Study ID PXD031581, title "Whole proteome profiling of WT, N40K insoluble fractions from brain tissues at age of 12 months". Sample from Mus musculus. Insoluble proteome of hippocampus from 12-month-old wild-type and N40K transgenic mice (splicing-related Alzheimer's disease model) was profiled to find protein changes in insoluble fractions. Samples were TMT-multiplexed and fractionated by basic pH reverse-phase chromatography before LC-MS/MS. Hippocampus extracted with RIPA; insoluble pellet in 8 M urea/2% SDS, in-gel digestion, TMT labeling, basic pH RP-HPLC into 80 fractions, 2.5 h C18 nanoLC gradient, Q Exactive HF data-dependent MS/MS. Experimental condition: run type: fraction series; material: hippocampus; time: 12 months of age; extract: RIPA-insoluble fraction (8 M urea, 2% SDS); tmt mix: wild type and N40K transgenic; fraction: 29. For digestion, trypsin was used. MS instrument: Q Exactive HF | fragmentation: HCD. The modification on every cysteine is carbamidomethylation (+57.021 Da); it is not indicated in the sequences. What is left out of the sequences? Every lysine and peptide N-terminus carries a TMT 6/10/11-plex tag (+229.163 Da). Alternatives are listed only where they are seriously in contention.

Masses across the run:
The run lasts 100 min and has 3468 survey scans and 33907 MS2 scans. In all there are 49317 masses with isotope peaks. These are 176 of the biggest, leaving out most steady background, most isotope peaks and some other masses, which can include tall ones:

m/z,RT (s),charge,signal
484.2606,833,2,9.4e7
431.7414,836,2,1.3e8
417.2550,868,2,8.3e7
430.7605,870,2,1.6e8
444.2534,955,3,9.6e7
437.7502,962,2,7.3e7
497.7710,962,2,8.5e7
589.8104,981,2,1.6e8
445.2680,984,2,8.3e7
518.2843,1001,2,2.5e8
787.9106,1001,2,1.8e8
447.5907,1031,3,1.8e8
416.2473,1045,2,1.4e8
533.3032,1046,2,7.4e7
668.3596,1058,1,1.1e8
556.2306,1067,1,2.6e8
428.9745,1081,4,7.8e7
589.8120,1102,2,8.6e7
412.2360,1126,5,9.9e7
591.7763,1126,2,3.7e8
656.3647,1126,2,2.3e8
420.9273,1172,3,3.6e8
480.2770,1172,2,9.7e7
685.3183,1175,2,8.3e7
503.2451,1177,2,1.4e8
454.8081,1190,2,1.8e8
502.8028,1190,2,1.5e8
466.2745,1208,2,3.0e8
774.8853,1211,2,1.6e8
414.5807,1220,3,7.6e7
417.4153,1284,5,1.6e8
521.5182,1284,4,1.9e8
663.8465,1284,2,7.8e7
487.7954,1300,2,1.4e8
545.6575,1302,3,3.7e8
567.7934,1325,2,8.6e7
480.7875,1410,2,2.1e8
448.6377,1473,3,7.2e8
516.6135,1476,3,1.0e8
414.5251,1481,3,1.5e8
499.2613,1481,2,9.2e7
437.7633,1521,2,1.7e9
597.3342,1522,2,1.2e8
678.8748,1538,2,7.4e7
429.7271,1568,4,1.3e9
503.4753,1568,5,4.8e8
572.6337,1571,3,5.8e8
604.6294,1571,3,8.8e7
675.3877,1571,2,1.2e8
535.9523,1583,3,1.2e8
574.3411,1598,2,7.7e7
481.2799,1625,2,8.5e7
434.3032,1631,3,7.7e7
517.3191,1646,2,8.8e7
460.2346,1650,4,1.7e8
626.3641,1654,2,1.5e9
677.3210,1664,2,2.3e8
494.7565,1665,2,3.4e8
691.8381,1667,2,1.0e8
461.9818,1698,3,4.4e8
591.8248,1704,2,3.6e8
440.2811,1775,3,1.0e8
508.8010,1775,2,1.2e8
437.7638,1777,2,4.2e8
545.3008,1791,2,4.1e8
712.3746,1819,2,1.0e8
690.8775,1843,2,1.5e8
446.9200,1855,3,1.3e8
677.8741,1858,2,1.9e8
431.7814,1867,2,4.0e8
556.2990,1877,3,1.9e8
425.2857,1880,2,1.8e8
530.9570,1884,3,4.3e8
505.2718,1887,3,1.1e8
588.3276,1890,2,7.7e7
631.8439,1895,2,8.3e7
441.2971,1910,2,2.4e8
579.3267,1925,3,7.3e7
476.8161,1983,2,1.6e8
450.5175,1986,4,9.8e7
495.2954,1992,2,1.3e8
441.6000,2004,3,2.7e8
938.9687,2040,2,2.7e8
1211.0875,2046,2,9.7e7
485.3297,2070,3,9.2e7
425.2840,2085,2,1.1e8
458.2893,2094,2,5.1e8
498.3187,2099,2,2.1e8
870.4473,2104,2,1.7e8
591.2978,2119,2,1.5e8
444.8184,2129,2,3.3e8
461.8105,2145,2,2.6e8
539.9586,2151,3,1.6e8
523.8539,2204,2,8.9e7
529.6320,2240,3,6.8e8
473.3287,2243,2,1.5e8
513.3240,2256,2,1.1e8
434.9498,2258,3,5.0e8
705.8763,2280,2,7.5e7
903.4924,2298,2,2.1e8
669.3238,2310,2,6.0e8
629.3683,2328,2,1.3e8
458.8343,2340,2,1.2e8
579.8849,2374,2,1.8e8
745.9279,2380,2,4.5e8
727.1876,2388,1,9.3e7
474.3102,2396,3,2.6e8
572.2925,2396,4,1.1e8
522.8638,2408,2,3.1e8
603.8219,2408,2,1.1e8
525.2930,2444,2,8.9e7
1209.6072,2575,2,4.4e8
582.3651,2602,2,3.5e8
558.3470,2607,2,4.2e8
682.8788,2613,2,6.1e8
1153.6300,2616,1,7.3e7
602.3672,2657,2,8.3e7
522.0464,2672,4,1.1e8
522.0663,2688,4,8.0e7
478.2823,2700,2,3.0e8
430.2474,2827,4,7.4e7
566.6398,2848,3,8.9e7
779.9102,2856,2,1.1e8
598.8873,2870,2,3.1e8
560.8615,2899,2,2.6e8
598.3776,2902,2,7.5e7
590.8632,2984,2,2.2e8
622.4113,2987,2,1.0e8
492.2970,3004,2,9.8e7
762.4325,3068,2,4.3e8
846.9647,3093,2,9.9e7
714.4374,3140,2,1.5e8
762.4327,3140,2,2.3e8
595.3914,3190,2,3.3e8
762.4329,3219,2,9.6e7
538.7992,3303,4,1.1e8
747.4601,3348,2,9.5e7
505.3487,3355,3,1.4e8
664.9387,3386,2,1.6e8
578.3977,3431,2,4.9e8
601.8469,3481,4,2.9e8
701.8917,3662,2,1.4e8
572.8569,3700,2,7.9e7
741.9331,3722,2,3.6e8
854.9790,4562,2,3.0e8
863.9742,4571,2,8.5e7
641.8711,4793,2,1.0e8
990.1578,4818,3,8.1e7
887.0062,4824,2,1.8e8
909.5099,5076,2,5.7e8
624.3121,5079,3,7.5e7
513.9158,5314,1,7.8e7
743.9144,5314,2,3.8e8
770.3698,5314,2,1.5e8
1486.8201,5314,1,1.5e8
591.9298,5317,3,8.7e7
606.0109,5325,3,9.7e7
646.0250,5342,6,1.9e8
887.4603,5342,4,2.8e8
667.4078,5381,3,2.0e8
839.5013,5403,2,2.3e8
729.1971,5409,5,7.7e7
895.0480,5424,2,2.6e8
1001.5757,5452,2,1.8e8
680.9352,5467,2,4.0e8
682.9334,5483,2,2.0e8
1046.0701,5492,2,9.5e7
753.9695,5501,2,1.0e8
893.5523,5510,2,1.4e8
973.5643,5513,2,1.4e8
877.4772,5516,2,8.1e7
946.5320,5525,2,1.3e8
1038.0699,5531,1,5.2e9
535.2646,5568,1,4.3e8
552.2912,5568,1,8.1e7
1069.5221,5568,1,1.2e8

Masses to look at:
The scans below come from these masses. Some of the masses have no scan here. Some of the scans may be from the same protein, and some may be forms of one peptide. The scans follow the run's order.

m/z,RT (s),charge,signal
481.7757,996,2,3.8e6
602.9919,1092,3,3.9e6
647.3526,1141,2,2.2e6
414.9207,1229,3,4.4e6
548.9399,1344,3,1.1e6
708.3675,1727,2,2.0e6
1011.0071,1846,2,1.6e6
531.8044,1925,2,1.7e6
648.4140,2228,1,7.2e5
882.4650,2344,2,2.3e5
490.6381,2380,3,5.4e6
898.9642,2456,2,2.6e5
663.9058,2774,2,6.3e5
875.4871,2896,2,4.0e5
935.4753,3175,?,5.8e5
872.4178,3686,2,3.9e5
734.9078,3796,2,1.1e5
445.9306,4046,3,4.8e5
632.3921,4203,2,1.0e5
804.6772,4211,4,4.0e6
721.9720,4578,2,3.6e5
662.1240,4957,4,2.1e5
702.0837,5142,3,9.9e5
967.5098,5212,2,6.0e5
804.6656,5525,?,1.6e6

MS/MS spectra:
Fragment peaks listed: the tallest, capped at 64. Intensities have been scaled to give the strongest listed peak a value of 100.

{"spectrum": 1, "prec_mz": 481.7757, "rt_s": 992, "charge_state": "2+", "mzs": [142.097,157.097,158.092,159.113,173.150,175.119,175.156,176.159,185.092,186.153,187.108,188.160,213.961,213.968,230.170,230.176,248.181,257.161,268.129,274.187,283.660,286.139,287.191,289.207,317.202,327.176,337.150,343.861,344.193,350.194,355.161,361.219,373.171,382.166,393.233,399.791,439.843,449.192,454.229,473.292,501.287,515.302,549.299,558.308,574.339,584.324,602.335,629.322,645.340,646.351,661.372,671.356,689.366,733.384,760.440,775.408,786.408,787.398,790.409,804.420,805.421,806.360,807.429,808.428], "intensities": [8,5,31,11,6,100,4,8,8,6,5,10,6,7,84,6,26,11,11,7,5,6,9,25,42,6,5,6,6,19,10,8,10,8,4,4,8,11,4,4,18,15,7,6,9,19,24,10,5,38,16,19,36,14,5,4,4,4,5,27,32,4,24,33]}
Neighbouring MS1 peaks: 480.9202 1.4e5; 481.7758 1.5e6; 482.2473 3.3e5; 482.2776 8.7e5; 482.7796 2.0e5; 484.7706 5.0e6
Rank 1: SPSTSVR
Probability correct: 99%
Fragment matches: int. PS-CO 157.10, y1-NH3 158.09, int. SV-CO 159.11, y1 175.12, int. PS 185.09, int. SV 187.11, cleaved tag 230.17, y2-NH3 257.16, int. PST-H2O 268.13, y2 274.19, int. PST 286.14, a1 289.21, b1 317.20, y3-NH3 344.19, y3 361.22, int. PSTS 373.17, a3 473.29, b3 501.29, y5 549.30, a4 574.34, b4-H2O 584.32, b4 602.34, y6-NH3 629.32, y6 646.35, a5 661.37, b5-H2O 671.36, b5 689.37

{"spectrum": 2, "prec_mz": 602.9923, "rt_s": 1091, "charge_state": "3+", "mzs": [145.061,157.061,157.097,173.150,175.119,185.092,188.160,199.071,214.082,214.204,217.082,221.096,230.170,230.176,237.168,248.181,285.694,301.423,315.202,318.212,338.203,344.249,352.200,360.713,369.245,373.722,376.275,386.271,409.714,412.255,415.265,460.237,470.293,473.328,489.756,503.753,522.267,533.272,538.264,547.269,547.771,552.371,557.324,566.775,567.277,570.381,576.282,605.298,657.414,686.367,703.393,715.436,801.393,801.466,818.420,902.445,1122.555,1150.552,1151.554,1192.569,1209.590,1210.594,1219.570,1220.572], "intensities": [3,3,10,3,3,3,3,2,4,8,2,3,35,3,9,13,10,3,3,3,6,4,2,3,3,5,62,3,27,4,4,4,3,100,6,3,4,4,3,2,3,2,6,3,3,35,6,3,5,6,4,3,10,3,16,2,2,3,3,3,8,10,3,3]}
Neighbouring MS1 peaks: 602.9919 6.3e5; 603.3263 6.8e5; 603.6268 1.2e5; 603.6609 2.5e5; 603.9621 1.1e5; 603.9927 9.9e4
Rank 1: RTSEDTSSGSPPK
Probability correct: 99%
Fragment matches: int. SG 145.06, int. SP-CO 157.10, int. SP 185.09, int. SE-H2O 199.07, int. SE 217.08, cleaved tag 230.17, y2^2+ 237.17, y3^2+ 285.69, b4^2+ 352.20, y1 376.28, b1 386.27, b5^2+ 409.71, b6^2+ 460.24, b2-NH3 470.29, y2 473.33, b7^2+ 503.75, b8-H2O^2+ 538.26, b8^2+ 547.27, b8^2+ isotope 547.77, y3-H2O 552.37, b3-NH3 557.32, b9-H2O^2+ 566.78, b9-H2O^2+ isotope 567.28, y3 570.38, y4 657.41, b4-NH3 686.37, b4 703.39, b5-NH3 801.39, y6 801.47, b5 818.42, b6-NH3 902.45, a9 1122.56, b9 1150.55, b9 isotope 1151.55, b10-H2O 1219.57, b10-H2O isotope 1220.57

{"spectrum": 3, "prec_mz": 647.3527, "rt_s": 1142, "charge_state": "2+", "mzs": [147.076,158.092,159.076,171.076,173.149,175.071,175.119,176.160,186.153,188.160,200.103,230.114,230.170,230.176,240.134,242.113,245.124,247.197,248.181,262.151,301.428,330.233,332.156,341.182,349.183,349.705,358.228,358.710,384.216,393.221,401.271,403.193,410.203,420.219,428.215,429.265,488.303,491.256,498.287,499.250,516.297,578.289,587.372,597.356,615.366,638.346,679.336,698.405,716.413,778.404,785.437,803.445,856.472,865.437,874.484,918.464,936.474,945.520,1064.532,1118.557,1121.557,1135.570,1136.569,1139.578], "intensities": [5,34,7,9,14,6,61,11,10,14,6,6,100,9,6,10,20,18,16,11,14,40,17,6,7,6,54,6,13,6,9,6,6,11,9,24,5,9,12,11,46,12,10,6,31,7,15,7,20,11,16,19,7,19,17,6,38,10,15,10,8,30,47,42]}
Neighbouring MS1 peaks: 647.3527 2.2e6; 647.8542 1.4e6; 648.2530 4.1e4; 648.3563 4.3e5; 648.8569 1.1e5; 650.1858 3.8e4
Rank 1: QASVTSAASSR
Probability correct: 99%
Fragment matches: int. SS-CO 147.08, y1-NH3 158.09, int. AS 159.08, int. SS 175.07, y1 175.12, int. SAA 230.11, cleaved tag 230.17, y2-NH3 245.12, y2 262.15, a1 330.23, y3-NH3 332.16, y3 349.18, b1 358.23, a2 401.27, y4-NH3 403.19, y4 420.22, b2 429.27, a3 488.30, y5 491.26, b3-H2O 498.29, b3 516.30, y6 578.29, a4 587.37, b4-H2O 597.36, b4 615.37, parent-H2O^2+ 638.35, y7 679.34, b5-H2O 698.41, b5 716.41, y8 778.40, b6-H2O 785.44, b6 803.45, b7-H2O 856.47, y9 865.44, b7 874.48, y10-H2O 918.46, y10 936.47, b8 945.52

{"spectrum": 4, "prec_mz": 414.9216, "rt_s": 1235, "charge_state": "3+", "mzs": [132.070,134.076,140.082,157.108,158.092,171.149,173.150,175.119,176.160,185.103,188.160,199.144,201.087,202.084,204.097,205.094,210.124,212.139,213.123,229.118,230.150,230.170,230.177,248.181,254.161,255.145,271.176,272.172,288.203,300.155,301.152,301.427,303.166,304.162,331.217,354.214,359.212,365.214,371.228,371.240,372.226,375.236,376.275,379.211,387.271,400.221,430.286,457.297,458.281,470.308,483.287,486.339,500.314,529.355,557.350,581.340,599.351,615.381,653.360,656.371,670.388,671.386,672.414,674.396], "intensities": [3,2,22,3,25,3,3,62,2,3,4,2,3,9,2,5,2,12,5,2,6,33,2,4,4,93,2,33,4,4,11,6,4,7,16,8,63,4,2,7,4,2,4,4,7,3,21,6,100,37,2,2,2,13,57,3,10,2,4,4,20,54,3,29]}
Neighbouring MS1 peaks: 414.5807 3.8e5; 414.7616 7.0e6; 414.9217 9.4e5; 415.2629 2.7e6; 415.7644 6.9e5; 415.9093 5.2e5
Rank 1: RNQEVVLR
Probability correct: 90%
Fragment matches: y1-H2O 157.11, y1-NH3 158.09, y1 175.12, cleaved tag 230.17, y2-NH3 271.18, y2 288.20, y6^2+ 372.23, b4^2+ 379.21, y3 387.27, b2-NH3 483.29, y4 486.34, b2 500.31, y5 615.38

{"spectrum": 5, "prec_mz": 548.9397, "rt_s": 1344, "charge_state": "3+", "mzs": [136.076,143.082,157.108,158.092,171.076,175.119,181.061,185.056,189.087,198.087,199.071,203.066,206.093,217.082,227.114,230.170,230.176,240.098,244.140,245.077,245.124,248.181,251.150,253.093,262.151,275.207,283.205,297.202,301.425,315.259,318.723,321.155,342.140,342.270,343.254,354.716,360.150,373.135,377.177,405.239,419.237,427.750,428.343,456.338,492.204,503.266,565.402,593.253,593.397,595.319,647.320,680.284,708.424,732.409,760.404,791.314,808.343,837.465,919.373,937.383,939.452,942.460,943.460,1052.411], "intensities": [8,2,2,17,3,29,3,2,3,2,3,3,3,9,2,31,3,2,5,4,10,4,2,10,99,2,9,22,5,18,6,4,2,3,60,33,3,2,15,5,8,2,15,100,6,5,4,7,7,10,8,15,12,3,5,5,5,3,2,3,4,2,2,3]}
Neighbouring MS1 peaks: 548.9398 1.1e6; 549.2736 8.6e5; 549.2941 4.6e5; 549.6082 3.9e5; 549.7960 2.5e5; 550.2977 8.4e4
Rank 1: LLHDEQSTDDSR
Probability correct: 99%
Fragment matches: y1-H2O 157.11, y1-NH3 158.09, int. ST-H2O 171.08, y1 175.12, int. DS-H2O 185.06, int. ST 189.09, int. TD-H2O 199.07, int. DS 203.07, int. TD 217.08, cleaved tag 230.17, y2-H2O 244.14, int. DE 245.08, y2-NH3 245.12, int. LH 251.15, int. HD 253.09, y2 262.15, b3^2+ 297.20, a1 315.26, b1 343.25, b4^2+ 354.72, y3-NH3 360.15, int. DEQ 373.14, y3 377.18, b5^2+ 419.24, a2 428.34, b2 456.34, y4 492.20, a3 565.40, y5 593.25, b3 593.40, y6 680.28, b4 708.42, y7-NH3 791.31, y7 808.34, b5 837.47, y8-H2O 919.37, y8 937.38, y9 1052.41
Probable second peptide in the scan: ASDSGLYR (2+), giving b3 503.27, y5 595.32, b5 647.32, b6 760.40

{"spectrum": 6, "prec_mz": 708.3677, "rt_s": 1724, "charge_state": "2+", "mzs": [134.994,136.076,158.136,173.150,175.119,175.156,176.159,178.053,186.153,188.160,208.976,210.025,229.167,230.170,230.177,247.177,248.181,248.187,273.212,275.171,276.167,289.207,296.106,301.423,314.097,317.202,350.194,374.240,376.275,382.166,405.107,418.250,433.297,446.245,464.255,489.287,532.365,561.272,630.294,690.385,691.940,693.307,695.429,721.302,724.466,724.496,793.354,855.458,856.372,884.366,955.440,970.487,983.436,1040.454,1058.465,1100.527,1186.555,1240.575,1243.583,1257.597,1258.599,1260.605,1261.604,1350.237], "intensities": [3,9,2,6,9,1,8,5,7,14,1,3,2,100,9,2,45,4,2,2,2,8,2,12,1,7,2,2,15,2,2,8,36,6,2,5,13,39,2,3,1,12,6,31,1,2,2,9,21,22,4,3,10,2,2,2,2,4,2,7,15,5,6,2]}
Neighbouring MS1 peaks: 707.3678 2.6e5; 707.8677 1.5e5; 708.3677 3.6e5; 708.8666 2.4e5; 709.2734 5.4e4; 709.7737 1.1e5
Rank 1: SEDCYVGK
Probability correct: 99%
Fragment matches: Y immonium 136.08, cleaved tag 230.17, a1 289.21, b1 317.20, y1 376.28, int. EDC 405.11, a2 418.25, y2 433.30, b2 446.25, y3 532.37, b3 561.27, a4 693.31, y4 695.43, b4 721.30, y5 855.46, a5 856.37, b5 884.37, a6 955.44, y6 970.49, b6 983.44, b7 1040.45

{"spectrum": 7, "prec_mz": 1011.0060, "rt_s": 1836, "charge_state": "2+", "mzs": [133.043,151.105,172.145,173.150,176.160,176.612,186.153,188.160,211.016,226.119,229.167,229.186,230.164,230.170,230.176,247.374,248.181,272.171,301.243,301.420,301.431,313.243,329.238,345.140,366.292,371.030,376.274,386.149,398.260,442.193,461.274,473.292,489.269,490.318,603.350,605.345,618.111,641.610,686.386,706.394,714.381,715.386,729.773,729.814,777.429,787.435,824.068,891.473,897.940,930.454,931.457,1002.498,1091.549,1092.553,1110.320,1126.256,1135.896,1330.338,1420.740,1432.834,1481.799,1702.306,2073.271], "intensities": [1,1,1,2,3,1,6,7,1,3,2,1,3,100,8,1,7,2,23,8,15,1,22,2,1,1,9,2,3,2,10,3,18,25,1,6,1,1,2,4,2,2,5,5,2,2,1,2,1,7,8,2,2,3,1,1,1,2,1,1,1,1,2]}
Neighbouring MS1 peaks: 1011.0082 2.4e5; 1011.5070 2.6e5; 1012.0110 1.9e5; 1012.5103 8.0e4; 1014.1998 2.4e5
Rank 1: VCPQTDAENATDNK
Probability correct: 99%
Fragment matches: C(cam) immonium 133.04, cleaved tag 230.17, a1 301.24, b1 329.24, int. QTD 345.14, y1 376.27, int. CPQ 386.15, int. PQTD 442.19, a2 461.27, y2-NH3 473.29, b2 489.27, y2 490.32, y3 605.35, a4 686.39, y4 706.39, b4 714.38, y5 777.43, y6 891.47, b6 930.45, parent-NH3^2+ 1002.50, y8 1091.55

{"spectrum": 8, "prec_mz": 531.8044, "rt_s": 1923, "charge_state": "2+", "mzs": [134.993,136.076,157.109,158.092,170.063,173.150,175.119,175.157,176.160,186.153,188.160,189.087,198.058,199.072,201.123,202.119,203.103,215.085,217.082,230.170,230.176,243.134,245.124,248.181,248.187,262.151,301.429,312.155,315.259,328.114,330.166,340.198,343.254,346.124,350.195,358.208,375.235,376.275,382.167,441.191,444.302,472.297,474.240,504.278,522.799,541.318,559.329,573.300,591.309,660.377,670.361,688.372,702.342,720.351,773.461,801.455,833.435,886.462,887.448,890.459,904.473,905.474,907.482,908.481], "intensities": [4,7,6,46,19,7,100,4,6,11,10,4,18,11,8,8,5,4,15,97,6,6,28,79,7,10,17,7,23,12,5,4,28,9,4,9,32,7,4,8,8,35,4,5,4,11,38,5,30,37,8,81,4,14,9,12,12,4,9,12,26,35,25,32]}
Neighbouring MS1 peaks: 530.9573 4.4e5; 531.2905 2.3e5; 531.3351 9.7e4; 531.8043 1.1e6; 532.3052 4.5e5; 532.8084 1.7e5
Rank 1: LESELSR
Probability correct: 99%
Fragment matches: y1-H2O 157.11, y1-NH3 158.09, y1 175.12, int. ES-CO 189.09, int. ES-H2O 199.07, int. LS 201.12, int. ES 217.08, cleaved tag 230.17, int. EL 243.13, y2-NH3 245.12, y2 262.15, int. SEL-H2O 312.16, a1 315.26, int. ESE-H2O 328.11, int. SEL 330.17, b1 343.25, int. ESE 346.12, y3-NH3 358.21, y3 375.24, a2 444.30, b2 472.30, y4 504.28, parent-H2O^2+ 522.80, b3-H2O 541.32, b3 559.33, y5-H2O 573.30, y5 591.31, a4 660.38, b4-H2O 670.36, b4 688.37, y6-H2O 702.34, y6 720.35, a5 773.46, b5 801.46

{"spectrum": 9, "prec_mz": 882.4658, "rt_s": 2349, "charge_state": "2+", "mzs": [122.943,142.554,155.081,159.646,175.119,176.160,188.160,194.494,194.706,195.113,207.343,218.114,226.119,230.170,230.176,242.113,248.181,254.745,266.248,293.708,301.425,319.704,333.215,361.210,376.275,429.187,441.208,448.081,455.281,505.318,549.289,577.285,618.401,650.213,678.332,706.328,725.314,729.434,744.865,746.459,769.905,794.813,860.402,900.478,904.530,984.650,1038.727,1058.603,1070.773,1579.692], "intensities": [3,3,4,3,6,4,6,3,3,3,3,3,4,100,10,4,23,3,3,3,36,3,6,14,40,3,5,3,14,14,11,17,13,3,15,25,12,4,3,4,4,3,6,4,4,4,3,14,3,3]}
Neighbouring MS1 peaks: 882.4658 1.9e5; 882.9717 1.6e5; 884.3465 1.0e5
Rank 1: MEDTSPQAVAEK
Probability correct: 60%
Fragment matches: cleaved tag 230.17, a1 333.22, b1 361.21, y1 376.28, y2 505.32, a3 577.29, a4 678.33, b4 706.33, y5-NH3 729.43, y5 746.46, y8 1058.60

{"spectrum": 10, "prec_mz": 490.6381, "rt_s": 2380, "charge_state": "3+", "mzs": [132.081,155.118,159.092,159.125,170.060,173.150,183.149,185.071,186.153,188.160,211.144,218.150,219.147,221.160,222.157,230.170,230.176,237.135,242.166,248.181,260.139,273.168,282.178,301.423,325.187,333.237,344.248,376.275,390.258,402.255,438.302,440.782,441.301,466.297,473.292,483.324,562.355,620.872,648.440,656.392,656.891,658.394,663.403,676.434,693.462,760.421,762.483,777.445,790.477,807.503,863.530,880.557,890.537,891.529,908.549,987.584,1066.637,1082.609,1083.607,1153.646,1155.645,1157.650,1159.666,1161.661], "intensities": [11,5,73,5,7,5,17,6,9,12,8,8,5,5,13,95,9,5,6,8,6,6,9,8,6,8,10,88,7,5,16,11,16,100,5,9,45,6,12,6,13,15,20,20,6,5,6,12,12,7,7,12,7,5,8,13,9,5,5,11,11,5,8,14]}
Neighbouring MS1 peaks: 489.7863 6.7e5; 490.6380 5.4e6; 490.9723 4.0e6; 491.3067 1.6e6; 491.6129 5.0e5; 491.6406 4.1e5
Rank 1: PRPLNTWK
Probability correct: 99%
Fragment matches: W immonium 159.09, int. PL-CO 183.15, int. PL 211.14, cleaved tag 230.17, b2^2+ 242.17, y2-NH3^2+ 273.17, b3-NH3^2+ 282.18, int. PLN 325.19, y1 376.28, b2-NH3 466.30, b2 483.32, y2 562.36, y3 663.40, b4-NH3 676.43, b4 693.46, y4-NH3 760.42, y4 777.45, b5-NH3 790.48, b5 807.50, a6 880.56, y5 890.54, b6-NH3 891.53, b6 908.55, y6 987.58

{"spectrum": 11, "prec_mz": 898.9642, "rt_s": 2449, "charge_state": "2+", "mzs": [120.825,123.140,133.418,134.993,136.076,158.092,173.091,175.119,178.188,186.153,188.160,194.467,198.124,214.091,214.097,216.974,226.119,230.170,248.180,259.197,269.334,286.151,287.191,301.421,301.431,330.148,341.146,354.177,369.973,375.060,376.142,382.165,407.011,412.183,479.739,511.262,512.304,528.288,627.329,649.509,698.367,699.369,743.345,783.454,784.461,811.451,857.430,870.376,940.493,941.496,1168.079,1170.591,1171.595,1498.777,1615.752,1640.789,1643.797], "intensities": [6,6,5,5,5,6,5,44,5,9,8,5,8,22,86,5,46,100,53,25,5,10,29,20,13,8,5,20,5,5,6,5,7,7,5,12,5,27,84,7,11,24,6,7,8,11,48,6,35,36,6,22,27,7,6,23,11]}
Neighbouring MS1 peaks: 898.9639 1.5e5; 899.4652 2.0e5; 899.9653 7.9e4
Rank 1: GPQDALEPMTPQQR
Probability correct: 99%
Fragment matches: y1-NH3 158.09, y1 175.12, cleaved tag 230.17, a1 259.20, y2-NH3 286.15, b1 287.19, int. PMT 330.15, int. PQD 341.15, int. PQQ 354.18, int. PQDA 412.18, y4-NH3 511.26, b3 512.30, y4 528.29, b4 627.33, b5 698.37, y6-NH3 743.35, a6 783.45, b6 811.45, y7 857.43, b7 940.49, b7 isotope 941.50, y10 1170.59, y10 isotope 1171.60

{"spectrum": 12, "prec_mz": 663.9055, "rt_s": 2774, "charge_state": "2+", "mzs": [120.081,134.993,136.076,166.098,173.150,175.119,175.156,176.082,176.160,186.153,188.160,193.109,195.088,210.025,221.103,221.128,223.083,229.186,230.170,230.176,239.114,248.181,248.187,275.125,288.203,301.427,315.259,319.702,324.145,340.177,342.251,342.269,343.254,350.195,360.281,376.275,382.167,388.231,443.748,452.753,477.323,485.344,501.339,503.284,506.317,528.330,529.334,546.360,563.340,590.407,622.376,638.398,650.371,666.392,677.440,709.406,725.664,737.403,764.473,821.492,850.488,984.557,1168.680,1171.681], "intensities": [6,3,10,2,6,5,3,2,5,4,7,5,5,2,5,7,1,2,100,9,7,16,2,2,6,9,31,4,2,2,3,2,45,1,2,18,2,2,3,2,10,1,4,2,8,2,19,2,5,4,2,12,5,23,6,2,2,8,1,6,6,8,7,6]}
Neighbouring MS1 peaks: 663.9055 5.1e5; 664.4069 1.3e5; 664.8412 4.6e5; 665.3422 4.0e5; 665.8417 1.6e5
Rank 1: LYGSSLTK
Probability correct: 99%
Fragment matches: Y immonium 136.08, cleaved tag 230.17, a1 315.26, b1 343.25, y1 376.28, y2 477.32, b2 506.32, b3 563.34, y3 590.41, a4 622.38, b4 650.37, y4 677.44, a5 709.41, b5 737.40, y5 764.47, y6 821.49, b6 850.49, y7 984.56

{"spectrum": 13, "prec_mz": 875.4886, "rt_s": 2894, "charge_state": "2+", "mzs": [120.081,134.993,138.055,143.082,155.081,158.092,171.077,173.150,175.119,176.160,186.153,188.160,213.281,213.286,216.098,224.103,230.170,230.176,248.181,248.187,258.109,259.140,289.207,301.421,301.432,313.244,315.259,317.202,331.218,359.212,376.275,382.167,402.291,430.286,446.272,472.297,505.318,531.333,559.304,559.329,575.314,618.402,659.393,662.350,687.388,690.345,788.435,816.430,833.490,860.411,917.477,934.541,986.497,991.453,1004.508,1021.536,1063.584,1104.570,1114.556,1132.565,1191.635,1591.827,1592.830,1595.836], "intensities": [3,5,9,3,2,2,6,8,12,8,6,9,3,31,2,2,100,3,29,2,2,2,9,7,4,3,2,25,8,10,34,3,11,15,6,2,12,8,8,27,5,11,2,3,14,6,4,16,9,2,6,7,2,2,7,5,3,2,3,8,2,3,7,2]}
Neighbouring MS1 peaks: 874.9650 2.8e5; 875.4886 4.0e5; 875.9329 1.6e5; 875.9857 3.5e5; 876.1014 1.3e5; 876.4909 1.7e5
Rank 1: SLEQETSQLEK
Probability correct: 99%
Fragment matches: cleaved tag 230.17, a1 289.21, b1 317.20, y1 376.28, a2 402.29, b2 430.29, y2 505.32, a3 531.33, b3 559.33, y3 618.40, a4 659.39, b4 687.39, a5 788.44, b5 816.43, y5 833.49, b6 917.48, y6 934.54, b7-H2O 986.50, b7 1004.51, y7 1063.58, a8 1104.57, b8-H2O 1114.56, b8 1132.57, y8 1191.64

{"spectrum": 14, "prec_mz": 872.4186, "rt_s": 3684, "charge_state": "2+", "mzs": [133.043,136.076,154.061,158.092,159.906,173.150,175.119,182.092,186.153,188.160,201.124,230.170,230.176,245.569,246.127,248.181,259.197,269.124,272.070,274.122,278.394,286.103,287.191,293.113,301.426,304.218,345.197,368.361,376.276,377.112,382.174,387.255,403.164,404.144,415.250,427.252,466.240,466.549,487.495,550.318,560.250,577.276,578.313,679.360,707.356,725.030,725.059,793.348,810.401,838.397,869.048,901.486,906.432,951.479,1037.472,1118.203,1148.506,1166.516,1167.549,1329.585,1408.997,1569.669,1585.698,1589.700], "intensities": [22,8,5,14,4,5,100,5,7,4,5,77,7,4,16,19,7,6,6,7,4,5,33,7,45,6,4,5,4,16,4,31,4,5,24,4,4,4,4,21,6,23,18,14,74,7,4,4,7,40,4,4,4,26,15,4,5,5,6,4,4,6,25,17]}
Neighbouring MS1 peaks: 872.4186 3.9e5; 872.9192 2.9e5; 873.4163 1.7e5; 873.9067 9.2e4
Rank 1: GQYEMLSECLER
Probability correct: 99%
Fragment matches: C(cam) immonium 133.04, Y immonium 136.08, y1-NH3 158.09, y1 175.12, int. LS 201.12, cleaved tag 230.17, int. CL-CO 246.13, a1 259.20, int. CL 274.12, b1 287.19, int. YE 293.11, int. SEC 377.11, a2 387.26, int. ECL 403.16, b2 415.25, a3 550.32, y4-NH3 560.25, y4 577.28, b3 578.31, a4 679.36, b4 707.36, y6 793.35, a5 810.40, b5 838.40, y7 906.43, b6 951.48, y8 1037.47, y9-H2O 1148.51, y9 1166.52, b8 1167.55, y10 1329.59

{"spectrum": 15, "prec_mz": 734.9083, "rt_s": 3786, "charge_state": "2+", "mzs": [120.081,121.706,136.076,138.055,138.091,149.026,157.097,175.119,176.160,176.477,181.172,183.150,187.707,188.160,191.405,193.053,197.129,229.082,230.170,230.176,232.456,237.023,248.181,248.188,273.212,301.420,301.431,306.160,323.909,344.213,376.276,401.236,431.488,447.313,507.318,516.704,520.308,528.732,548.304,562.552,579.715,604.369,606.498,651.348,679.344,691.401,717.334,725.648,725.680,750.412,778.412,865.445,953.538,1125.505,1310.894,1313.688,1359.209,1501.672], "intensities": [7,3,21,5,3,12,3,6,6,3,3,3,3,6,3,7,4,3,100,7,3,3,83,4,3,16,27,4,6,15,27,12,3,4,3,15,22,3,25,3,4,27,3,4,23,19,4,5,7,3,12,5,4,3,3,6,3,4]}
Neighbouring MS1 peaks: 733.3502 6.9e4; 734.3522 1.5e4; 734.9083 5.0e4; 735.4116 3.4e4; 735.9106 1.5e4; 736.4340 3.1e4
Rank 1: NGFMVSPMK
Probability correct: 99%
Fragment matches: F immonium 120.08, cleaved tag 230.17, b1 344.21, y1 376.28, b2 401.24, y2 507.32, a3 520.31, b3 548.30, y3 604.37, a4 651.35, b4 679.34, y4 691.40, b5 778.41, b6 865.45

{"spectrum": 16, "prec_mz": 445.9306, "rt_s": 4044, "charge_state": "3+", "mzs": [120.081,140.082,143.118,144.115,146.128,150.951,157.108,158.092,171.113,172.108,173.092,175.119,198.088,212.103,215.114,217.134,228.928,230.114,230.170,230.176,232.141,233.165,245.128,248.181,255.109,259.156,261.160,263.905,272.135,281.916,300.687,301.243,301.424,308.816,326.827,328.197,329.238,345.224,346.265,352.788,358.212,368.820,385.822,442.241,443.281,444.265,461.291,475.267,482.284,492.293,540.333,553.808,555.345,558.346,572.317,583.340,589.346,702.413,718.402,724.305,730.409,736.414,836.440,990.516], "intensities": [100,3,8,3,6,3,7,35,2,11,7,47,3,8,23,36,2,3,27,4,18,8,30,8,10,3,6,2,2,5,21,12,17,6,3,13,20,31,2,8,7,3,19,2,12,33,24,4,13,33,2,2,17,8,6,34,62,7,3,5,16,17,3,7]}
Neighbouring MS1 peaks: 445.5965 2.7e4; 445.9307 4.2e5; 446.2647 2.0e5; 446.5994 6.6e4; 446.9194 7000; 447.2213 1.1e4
Rank 1: VDRFPFLGR
Probability correct: 99%
Fragment matches: F immonium 120.08, int. LG-CO 143.12, y1-H2O 157.11, y1-NH3 158.09, int. LG 171.11, y1 175.12, y2-NH3 215.11, int. FP-CO 217.13, cleaved tag 230.17, y2 232.14, int. FL-CO 233.17, int. FP 245.13, int. FL 261.16, int. DR 272.14, b3^2+ 300.69, a1 301.24, y3-NH3 328.20, b1 329.24, y3 345.22, int. PFL 358.21, b2 444.27, y4-NH3 475.27, y4 492.29, y5-NH3 572.32, b3-NH3 583.34, y5 589.35, b4-NH3 730.41, y6 736.41, y8-NH3 990.52

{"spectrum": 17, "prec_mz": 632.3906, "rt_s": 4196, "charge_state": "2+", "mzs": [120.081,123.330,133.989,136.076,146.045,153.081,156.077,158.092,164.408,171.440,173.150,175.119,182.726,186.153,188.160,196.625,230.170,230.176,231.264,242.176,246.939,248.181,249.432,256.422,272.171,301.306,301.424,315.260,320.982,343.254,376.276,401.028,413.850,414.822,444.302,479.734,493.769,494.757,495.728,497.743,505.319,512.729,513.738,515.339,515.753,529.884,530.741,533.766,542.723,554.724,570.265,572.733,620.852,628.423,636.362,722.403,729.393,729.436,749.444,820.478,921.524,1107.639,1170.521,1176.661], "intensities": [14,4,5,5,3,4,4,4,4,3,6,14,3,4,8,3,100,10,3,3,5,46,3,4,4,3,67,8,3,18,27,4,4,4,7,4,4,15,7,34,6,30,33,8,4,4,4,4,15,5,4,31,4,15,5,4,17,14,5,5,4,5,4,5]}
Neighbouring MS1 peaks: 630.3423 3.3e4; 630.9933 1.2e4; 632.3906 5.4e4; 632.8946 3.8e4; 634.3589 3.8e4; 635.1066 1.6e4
Rank 1: LTAIMEK
Probability correct: 99%
Fragment matches: cleaved tag 230.17, a1 315.26, b1 343.25, y1 376.28, b2 444.30, y2 505.32, b3 515.34, b4 628.42, y3 636.36, y4 749.44, y5 820.48, y6 921.52

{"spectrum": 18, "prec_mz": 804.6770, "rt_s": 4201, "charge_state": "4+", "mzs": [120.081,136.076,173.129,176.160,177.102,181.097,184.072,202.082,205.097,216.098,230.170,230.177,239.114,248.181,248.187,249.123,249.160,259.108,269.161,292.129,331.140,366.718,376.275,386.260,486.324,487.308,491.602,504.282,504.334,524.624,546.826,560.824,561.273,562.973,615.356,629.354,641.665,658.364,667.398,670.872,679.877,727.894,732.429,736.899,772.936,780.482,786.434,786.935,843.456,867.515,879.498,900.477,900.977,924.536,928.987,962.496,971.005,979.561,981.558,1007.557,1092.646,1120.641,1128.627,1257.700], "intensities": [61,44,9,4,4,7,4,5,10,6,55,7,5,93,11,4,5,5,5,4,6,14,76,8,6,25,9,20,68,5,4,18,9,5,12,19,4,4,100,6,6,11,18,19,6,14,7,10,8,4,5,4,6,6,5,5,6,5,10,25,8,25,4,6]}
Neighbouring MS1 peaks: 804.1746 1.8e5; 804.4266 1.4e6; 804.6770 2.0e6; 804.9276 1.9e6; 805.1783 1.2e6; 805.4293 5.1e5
Rank 1: no peptide assigned

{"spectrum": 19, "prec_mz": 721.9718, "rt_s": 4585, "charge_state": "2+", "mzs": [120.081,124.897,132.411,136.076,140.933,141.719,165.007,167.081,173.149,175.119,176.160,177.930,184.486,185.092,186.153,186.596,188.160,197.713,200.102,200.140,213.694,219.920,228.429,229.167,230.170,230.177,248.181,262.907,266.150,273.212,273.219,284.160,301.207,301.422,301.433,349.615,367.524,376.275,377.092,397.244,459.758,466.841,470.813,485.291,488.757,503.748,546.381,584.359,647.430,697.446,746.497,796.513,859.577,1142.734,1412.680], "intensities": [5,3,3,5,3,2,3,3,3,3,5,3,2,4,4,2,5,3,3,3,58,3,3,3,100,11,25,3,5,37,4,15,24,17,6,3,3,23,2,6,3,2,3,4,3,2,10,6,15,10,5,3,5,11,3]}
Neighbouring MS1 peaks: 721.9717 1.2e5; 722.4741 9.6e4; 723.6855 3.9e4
Rank 1: APSVIVTGLK
Probability correct: 99%
Fragment matches: cleaved tag 230.17, int. PSV-H2O 266.15, a1 273.21, int. PSV 284.16, b1 301.21, y1 376.28, int. PSVI 397.24, b3 485.29, y3 546.38, b4 584.36, y4 647.43, b5 697.45, y5 746.50, b6 796.51, y6 859.58, y9 1142.73

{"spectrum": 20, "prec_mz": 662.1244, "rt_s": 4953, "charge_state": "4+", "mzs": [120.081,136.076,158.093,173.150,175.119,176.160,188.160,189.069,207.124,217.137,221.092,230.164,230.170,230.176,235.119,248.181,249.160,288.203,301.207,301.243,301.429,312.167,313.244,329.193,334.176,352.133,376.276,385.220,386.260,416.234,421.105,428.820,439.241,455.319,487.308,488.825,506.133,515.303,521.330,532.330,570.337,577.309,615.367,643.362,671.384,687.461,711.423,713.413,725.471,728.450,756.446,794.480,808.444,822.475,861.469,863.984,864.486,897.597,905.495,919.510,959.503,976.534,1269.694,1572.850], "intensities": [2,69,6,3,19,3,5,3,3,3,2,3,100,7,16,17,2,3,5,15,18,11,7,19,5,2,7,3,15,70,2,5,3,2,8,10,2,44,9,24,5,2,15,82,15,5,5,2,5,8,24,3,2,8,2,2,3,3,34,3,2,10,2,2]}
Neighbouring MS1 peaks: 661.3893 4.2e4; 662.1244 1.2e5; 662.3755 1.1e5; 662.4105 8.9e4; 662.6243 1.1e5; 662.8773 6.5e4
Rank 1: ADVQLYGMIYKPHTLQPGR
Probability correct: 99%
Fragment matches: Y immonium 136.08, y1-NH3 158.09, y1 175.12, int. GM 189.07, int. PH-CO 207.12, int. YG 221.09, cleaved tag 230.17, int. PH 235.12, b1 301.21, y3-NH3 312.17, y3 329.19, int. LYG 334.18, int. YGM 352.13, b2 416.23, y4-H2O 439.24, int. KP 455.32, a3 487.31, b3 515.30, int. YK 521.33, y5 570.34, int. PHTLQ 577.31, a4 615.37, b4 643.36, y6 671.38, y10^2+ 713.41, a5 728.45, b5 756.45, y7 808.44, y13^2+ 863.98, y13^2+ isotope 864.49, y8 905.50, b6 919.51, b7-NH3 959.50, b7 976.53

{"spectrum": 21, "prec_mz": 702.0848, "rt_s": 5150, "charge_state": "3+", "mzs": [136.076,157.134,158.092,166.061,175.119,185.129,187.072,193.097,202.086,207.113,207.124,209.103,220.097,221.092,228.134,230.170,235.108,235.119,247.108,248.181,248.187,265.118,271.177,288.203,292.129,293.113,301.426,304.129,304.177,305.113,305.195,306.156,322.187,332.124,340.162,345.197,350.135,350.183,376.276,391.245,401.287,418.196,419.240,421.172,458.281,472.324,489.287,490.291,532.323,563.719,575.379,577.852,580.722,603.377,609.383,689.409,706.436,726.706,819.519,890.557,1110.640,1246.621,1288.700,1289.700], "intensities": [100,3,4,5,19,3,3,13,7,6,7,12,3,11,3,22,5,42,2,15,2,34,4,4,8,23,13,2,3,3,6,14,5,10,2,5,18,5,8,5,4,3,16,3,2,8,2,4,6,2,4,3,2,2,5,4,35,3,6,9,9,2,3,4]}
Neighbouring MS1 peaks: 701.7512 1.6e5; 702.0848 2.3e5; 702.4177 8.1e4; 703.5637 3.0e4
Rank 1: DLKPQNILLSYANR selected as M+1
Probability correct: 45%
Competing matches: VIPELNGKLTGMAFR [5%]
Different peptides fit this precursor.
Fragment matches (first sequence): Y immonium 136.08, y1-NH3 158.09, y1 175.12, cleaved tag 230.17, int. PQN 340.16, b1 345.20, b2 458.28, b6^2+ 577.85, y11 1288.70, y11 isotope 1289.70

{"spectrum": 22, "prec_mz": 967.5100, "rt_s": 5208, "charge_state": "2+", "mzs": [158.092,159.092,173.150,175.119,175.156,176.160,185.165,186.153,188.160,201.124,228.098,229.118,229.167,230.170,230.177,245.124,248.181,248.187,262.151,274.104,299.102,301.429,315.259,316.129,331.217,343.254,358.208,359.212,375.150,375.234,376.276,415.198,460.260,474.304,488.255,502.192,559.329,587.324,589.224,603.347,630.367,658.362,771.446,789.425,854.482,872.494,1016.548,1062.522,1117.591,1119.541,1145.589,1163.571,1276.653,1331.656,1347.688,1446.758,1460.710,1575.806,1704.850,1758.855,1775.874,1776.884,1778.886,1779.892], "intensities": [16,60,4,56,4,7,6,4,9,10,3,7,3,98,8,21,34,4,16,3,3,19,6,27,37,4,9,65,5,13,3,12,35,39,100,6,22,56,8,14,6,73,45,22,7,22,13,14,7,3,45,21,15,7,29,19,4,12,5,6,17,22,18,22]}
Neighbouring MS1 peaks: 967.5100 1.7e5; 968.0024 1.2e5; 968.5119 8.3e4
Rank 1: EEVALTSGEWEVLSR
Probability correct: 99%
Fragment matches: y1-NH3 158.09, W immonium 159.09, y1 175.12, int. LS 201.12, int. EV 229.12, cleaved tag 230.17, y2-NH3 245.12, y2 262.15, int. SGE 274.10, int. EW 316.13, a1 331.22, y3-NH3 358.21, b1 359.21, int. TSGE 375.15, y3 375.23, int. WEV 415.20, a2 460.26, y4 474.30, b2 488.26, int. GEWE 502.19, a3 559.33, b3 587.32, y5 603.35, a4 630.37, b4 658.36, b5 771.45, y6 789.43, b6-H2O 854.48, b6 872.49, b8 1016.55, y9 1062.52, a9 1117.59, b9 1145.59, y10 1163.57, y11 1276.65, y12 1347.69, y13 1446.76, b11 1460.71, y14 1575.81

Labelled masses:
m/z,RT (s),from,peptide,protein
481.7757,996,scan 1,SPSTSVR,Usp31
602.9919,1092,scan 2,RTSEDTSSGSPPK,Api5
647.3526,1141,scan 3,QASVTSAASSR,Usp31
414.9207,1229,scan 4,RNQEVVLR,Kif21a
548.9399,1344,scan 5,LLHDEQSTDDSR,Ccdc88a
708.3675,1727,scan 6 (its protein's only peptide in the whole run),SEDCYVGK,Plat (rests on one peptide)
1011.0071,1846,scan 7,VCPQTDAENATDNK,Kif21a
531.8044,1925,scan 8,LESELSR,Ccdc88a
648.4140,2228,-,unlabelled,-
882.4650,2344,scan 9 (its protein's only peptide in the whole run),MEDTSPQAVAEK (uncertain),"Lrrc27, if the peptide is right (rests on one peptide)"
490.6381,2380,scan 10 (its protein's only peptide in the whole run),PRPLNTWK,Rbm14 (rests on one peptide)
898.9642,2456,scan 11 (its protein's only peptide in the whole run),GPQDALEPMTPQQR,Zfr2 (rests on one peptide)
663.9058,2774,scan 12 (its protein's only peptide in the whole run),LYGSSLTK,Tut4 (rests on one peptide)
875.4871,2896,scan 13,SLEQETSQLEK,Ccdc88a
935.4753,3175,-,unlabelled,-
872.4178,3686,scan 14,GQYEMLSECLER,Ttc7b
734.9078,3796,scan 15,NGFMVSPMK,Dpp9
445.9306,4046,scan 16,VDRFPFLGR,Pold1
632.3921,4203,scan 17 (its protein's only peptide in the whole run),LTAIMEK,Stard13 (rests on one peptide)
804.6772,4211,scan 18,unlabelled,-
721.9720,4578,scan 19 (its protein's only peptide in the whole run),APSVIVTGLK,Epha6 (rests on one peptide)
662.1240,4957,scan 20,ADVQLYGMIYKPHTLQPGR,Dpp9
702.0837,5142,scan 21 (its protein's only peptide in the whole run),DLKPQNILLSYANR selected as M+1 (only a guess),"Ulk2, if the peptide is right (rests on one peptide)"
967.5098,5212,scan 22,EEVALTSGEWEVLSR,Dpp9
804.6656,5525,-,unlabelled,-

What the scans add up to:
- Scans 1 and 3: 2 peptides of ubiquitinyl hydrolase 1 (Usp31, E9Q6Y8). These scans cover residues 791-801 and 1200-1206 of its 1344 residues.
- Scans 4 and 7: 2 peptides of Kinesin-like protein KIF21A (Kif21a, Q9QXL2). These scans cover residues 239-252 and 819-826 of its 1672 residues.
- Scans 5, 8 and 13: 3 peptides of Girdin (Ccdc88a, Q5SNZ0). These scans cover residues 325-331, 819-829 and 942-953 of its 1873 residues.
- Scans 15, 20 and 22: 3 peptides of Dipeptidyl peptidase 9 (Dpp9, Q8BVG4). These scans cover residues 167-175, 484-498 and 616-634 of its 862 residues.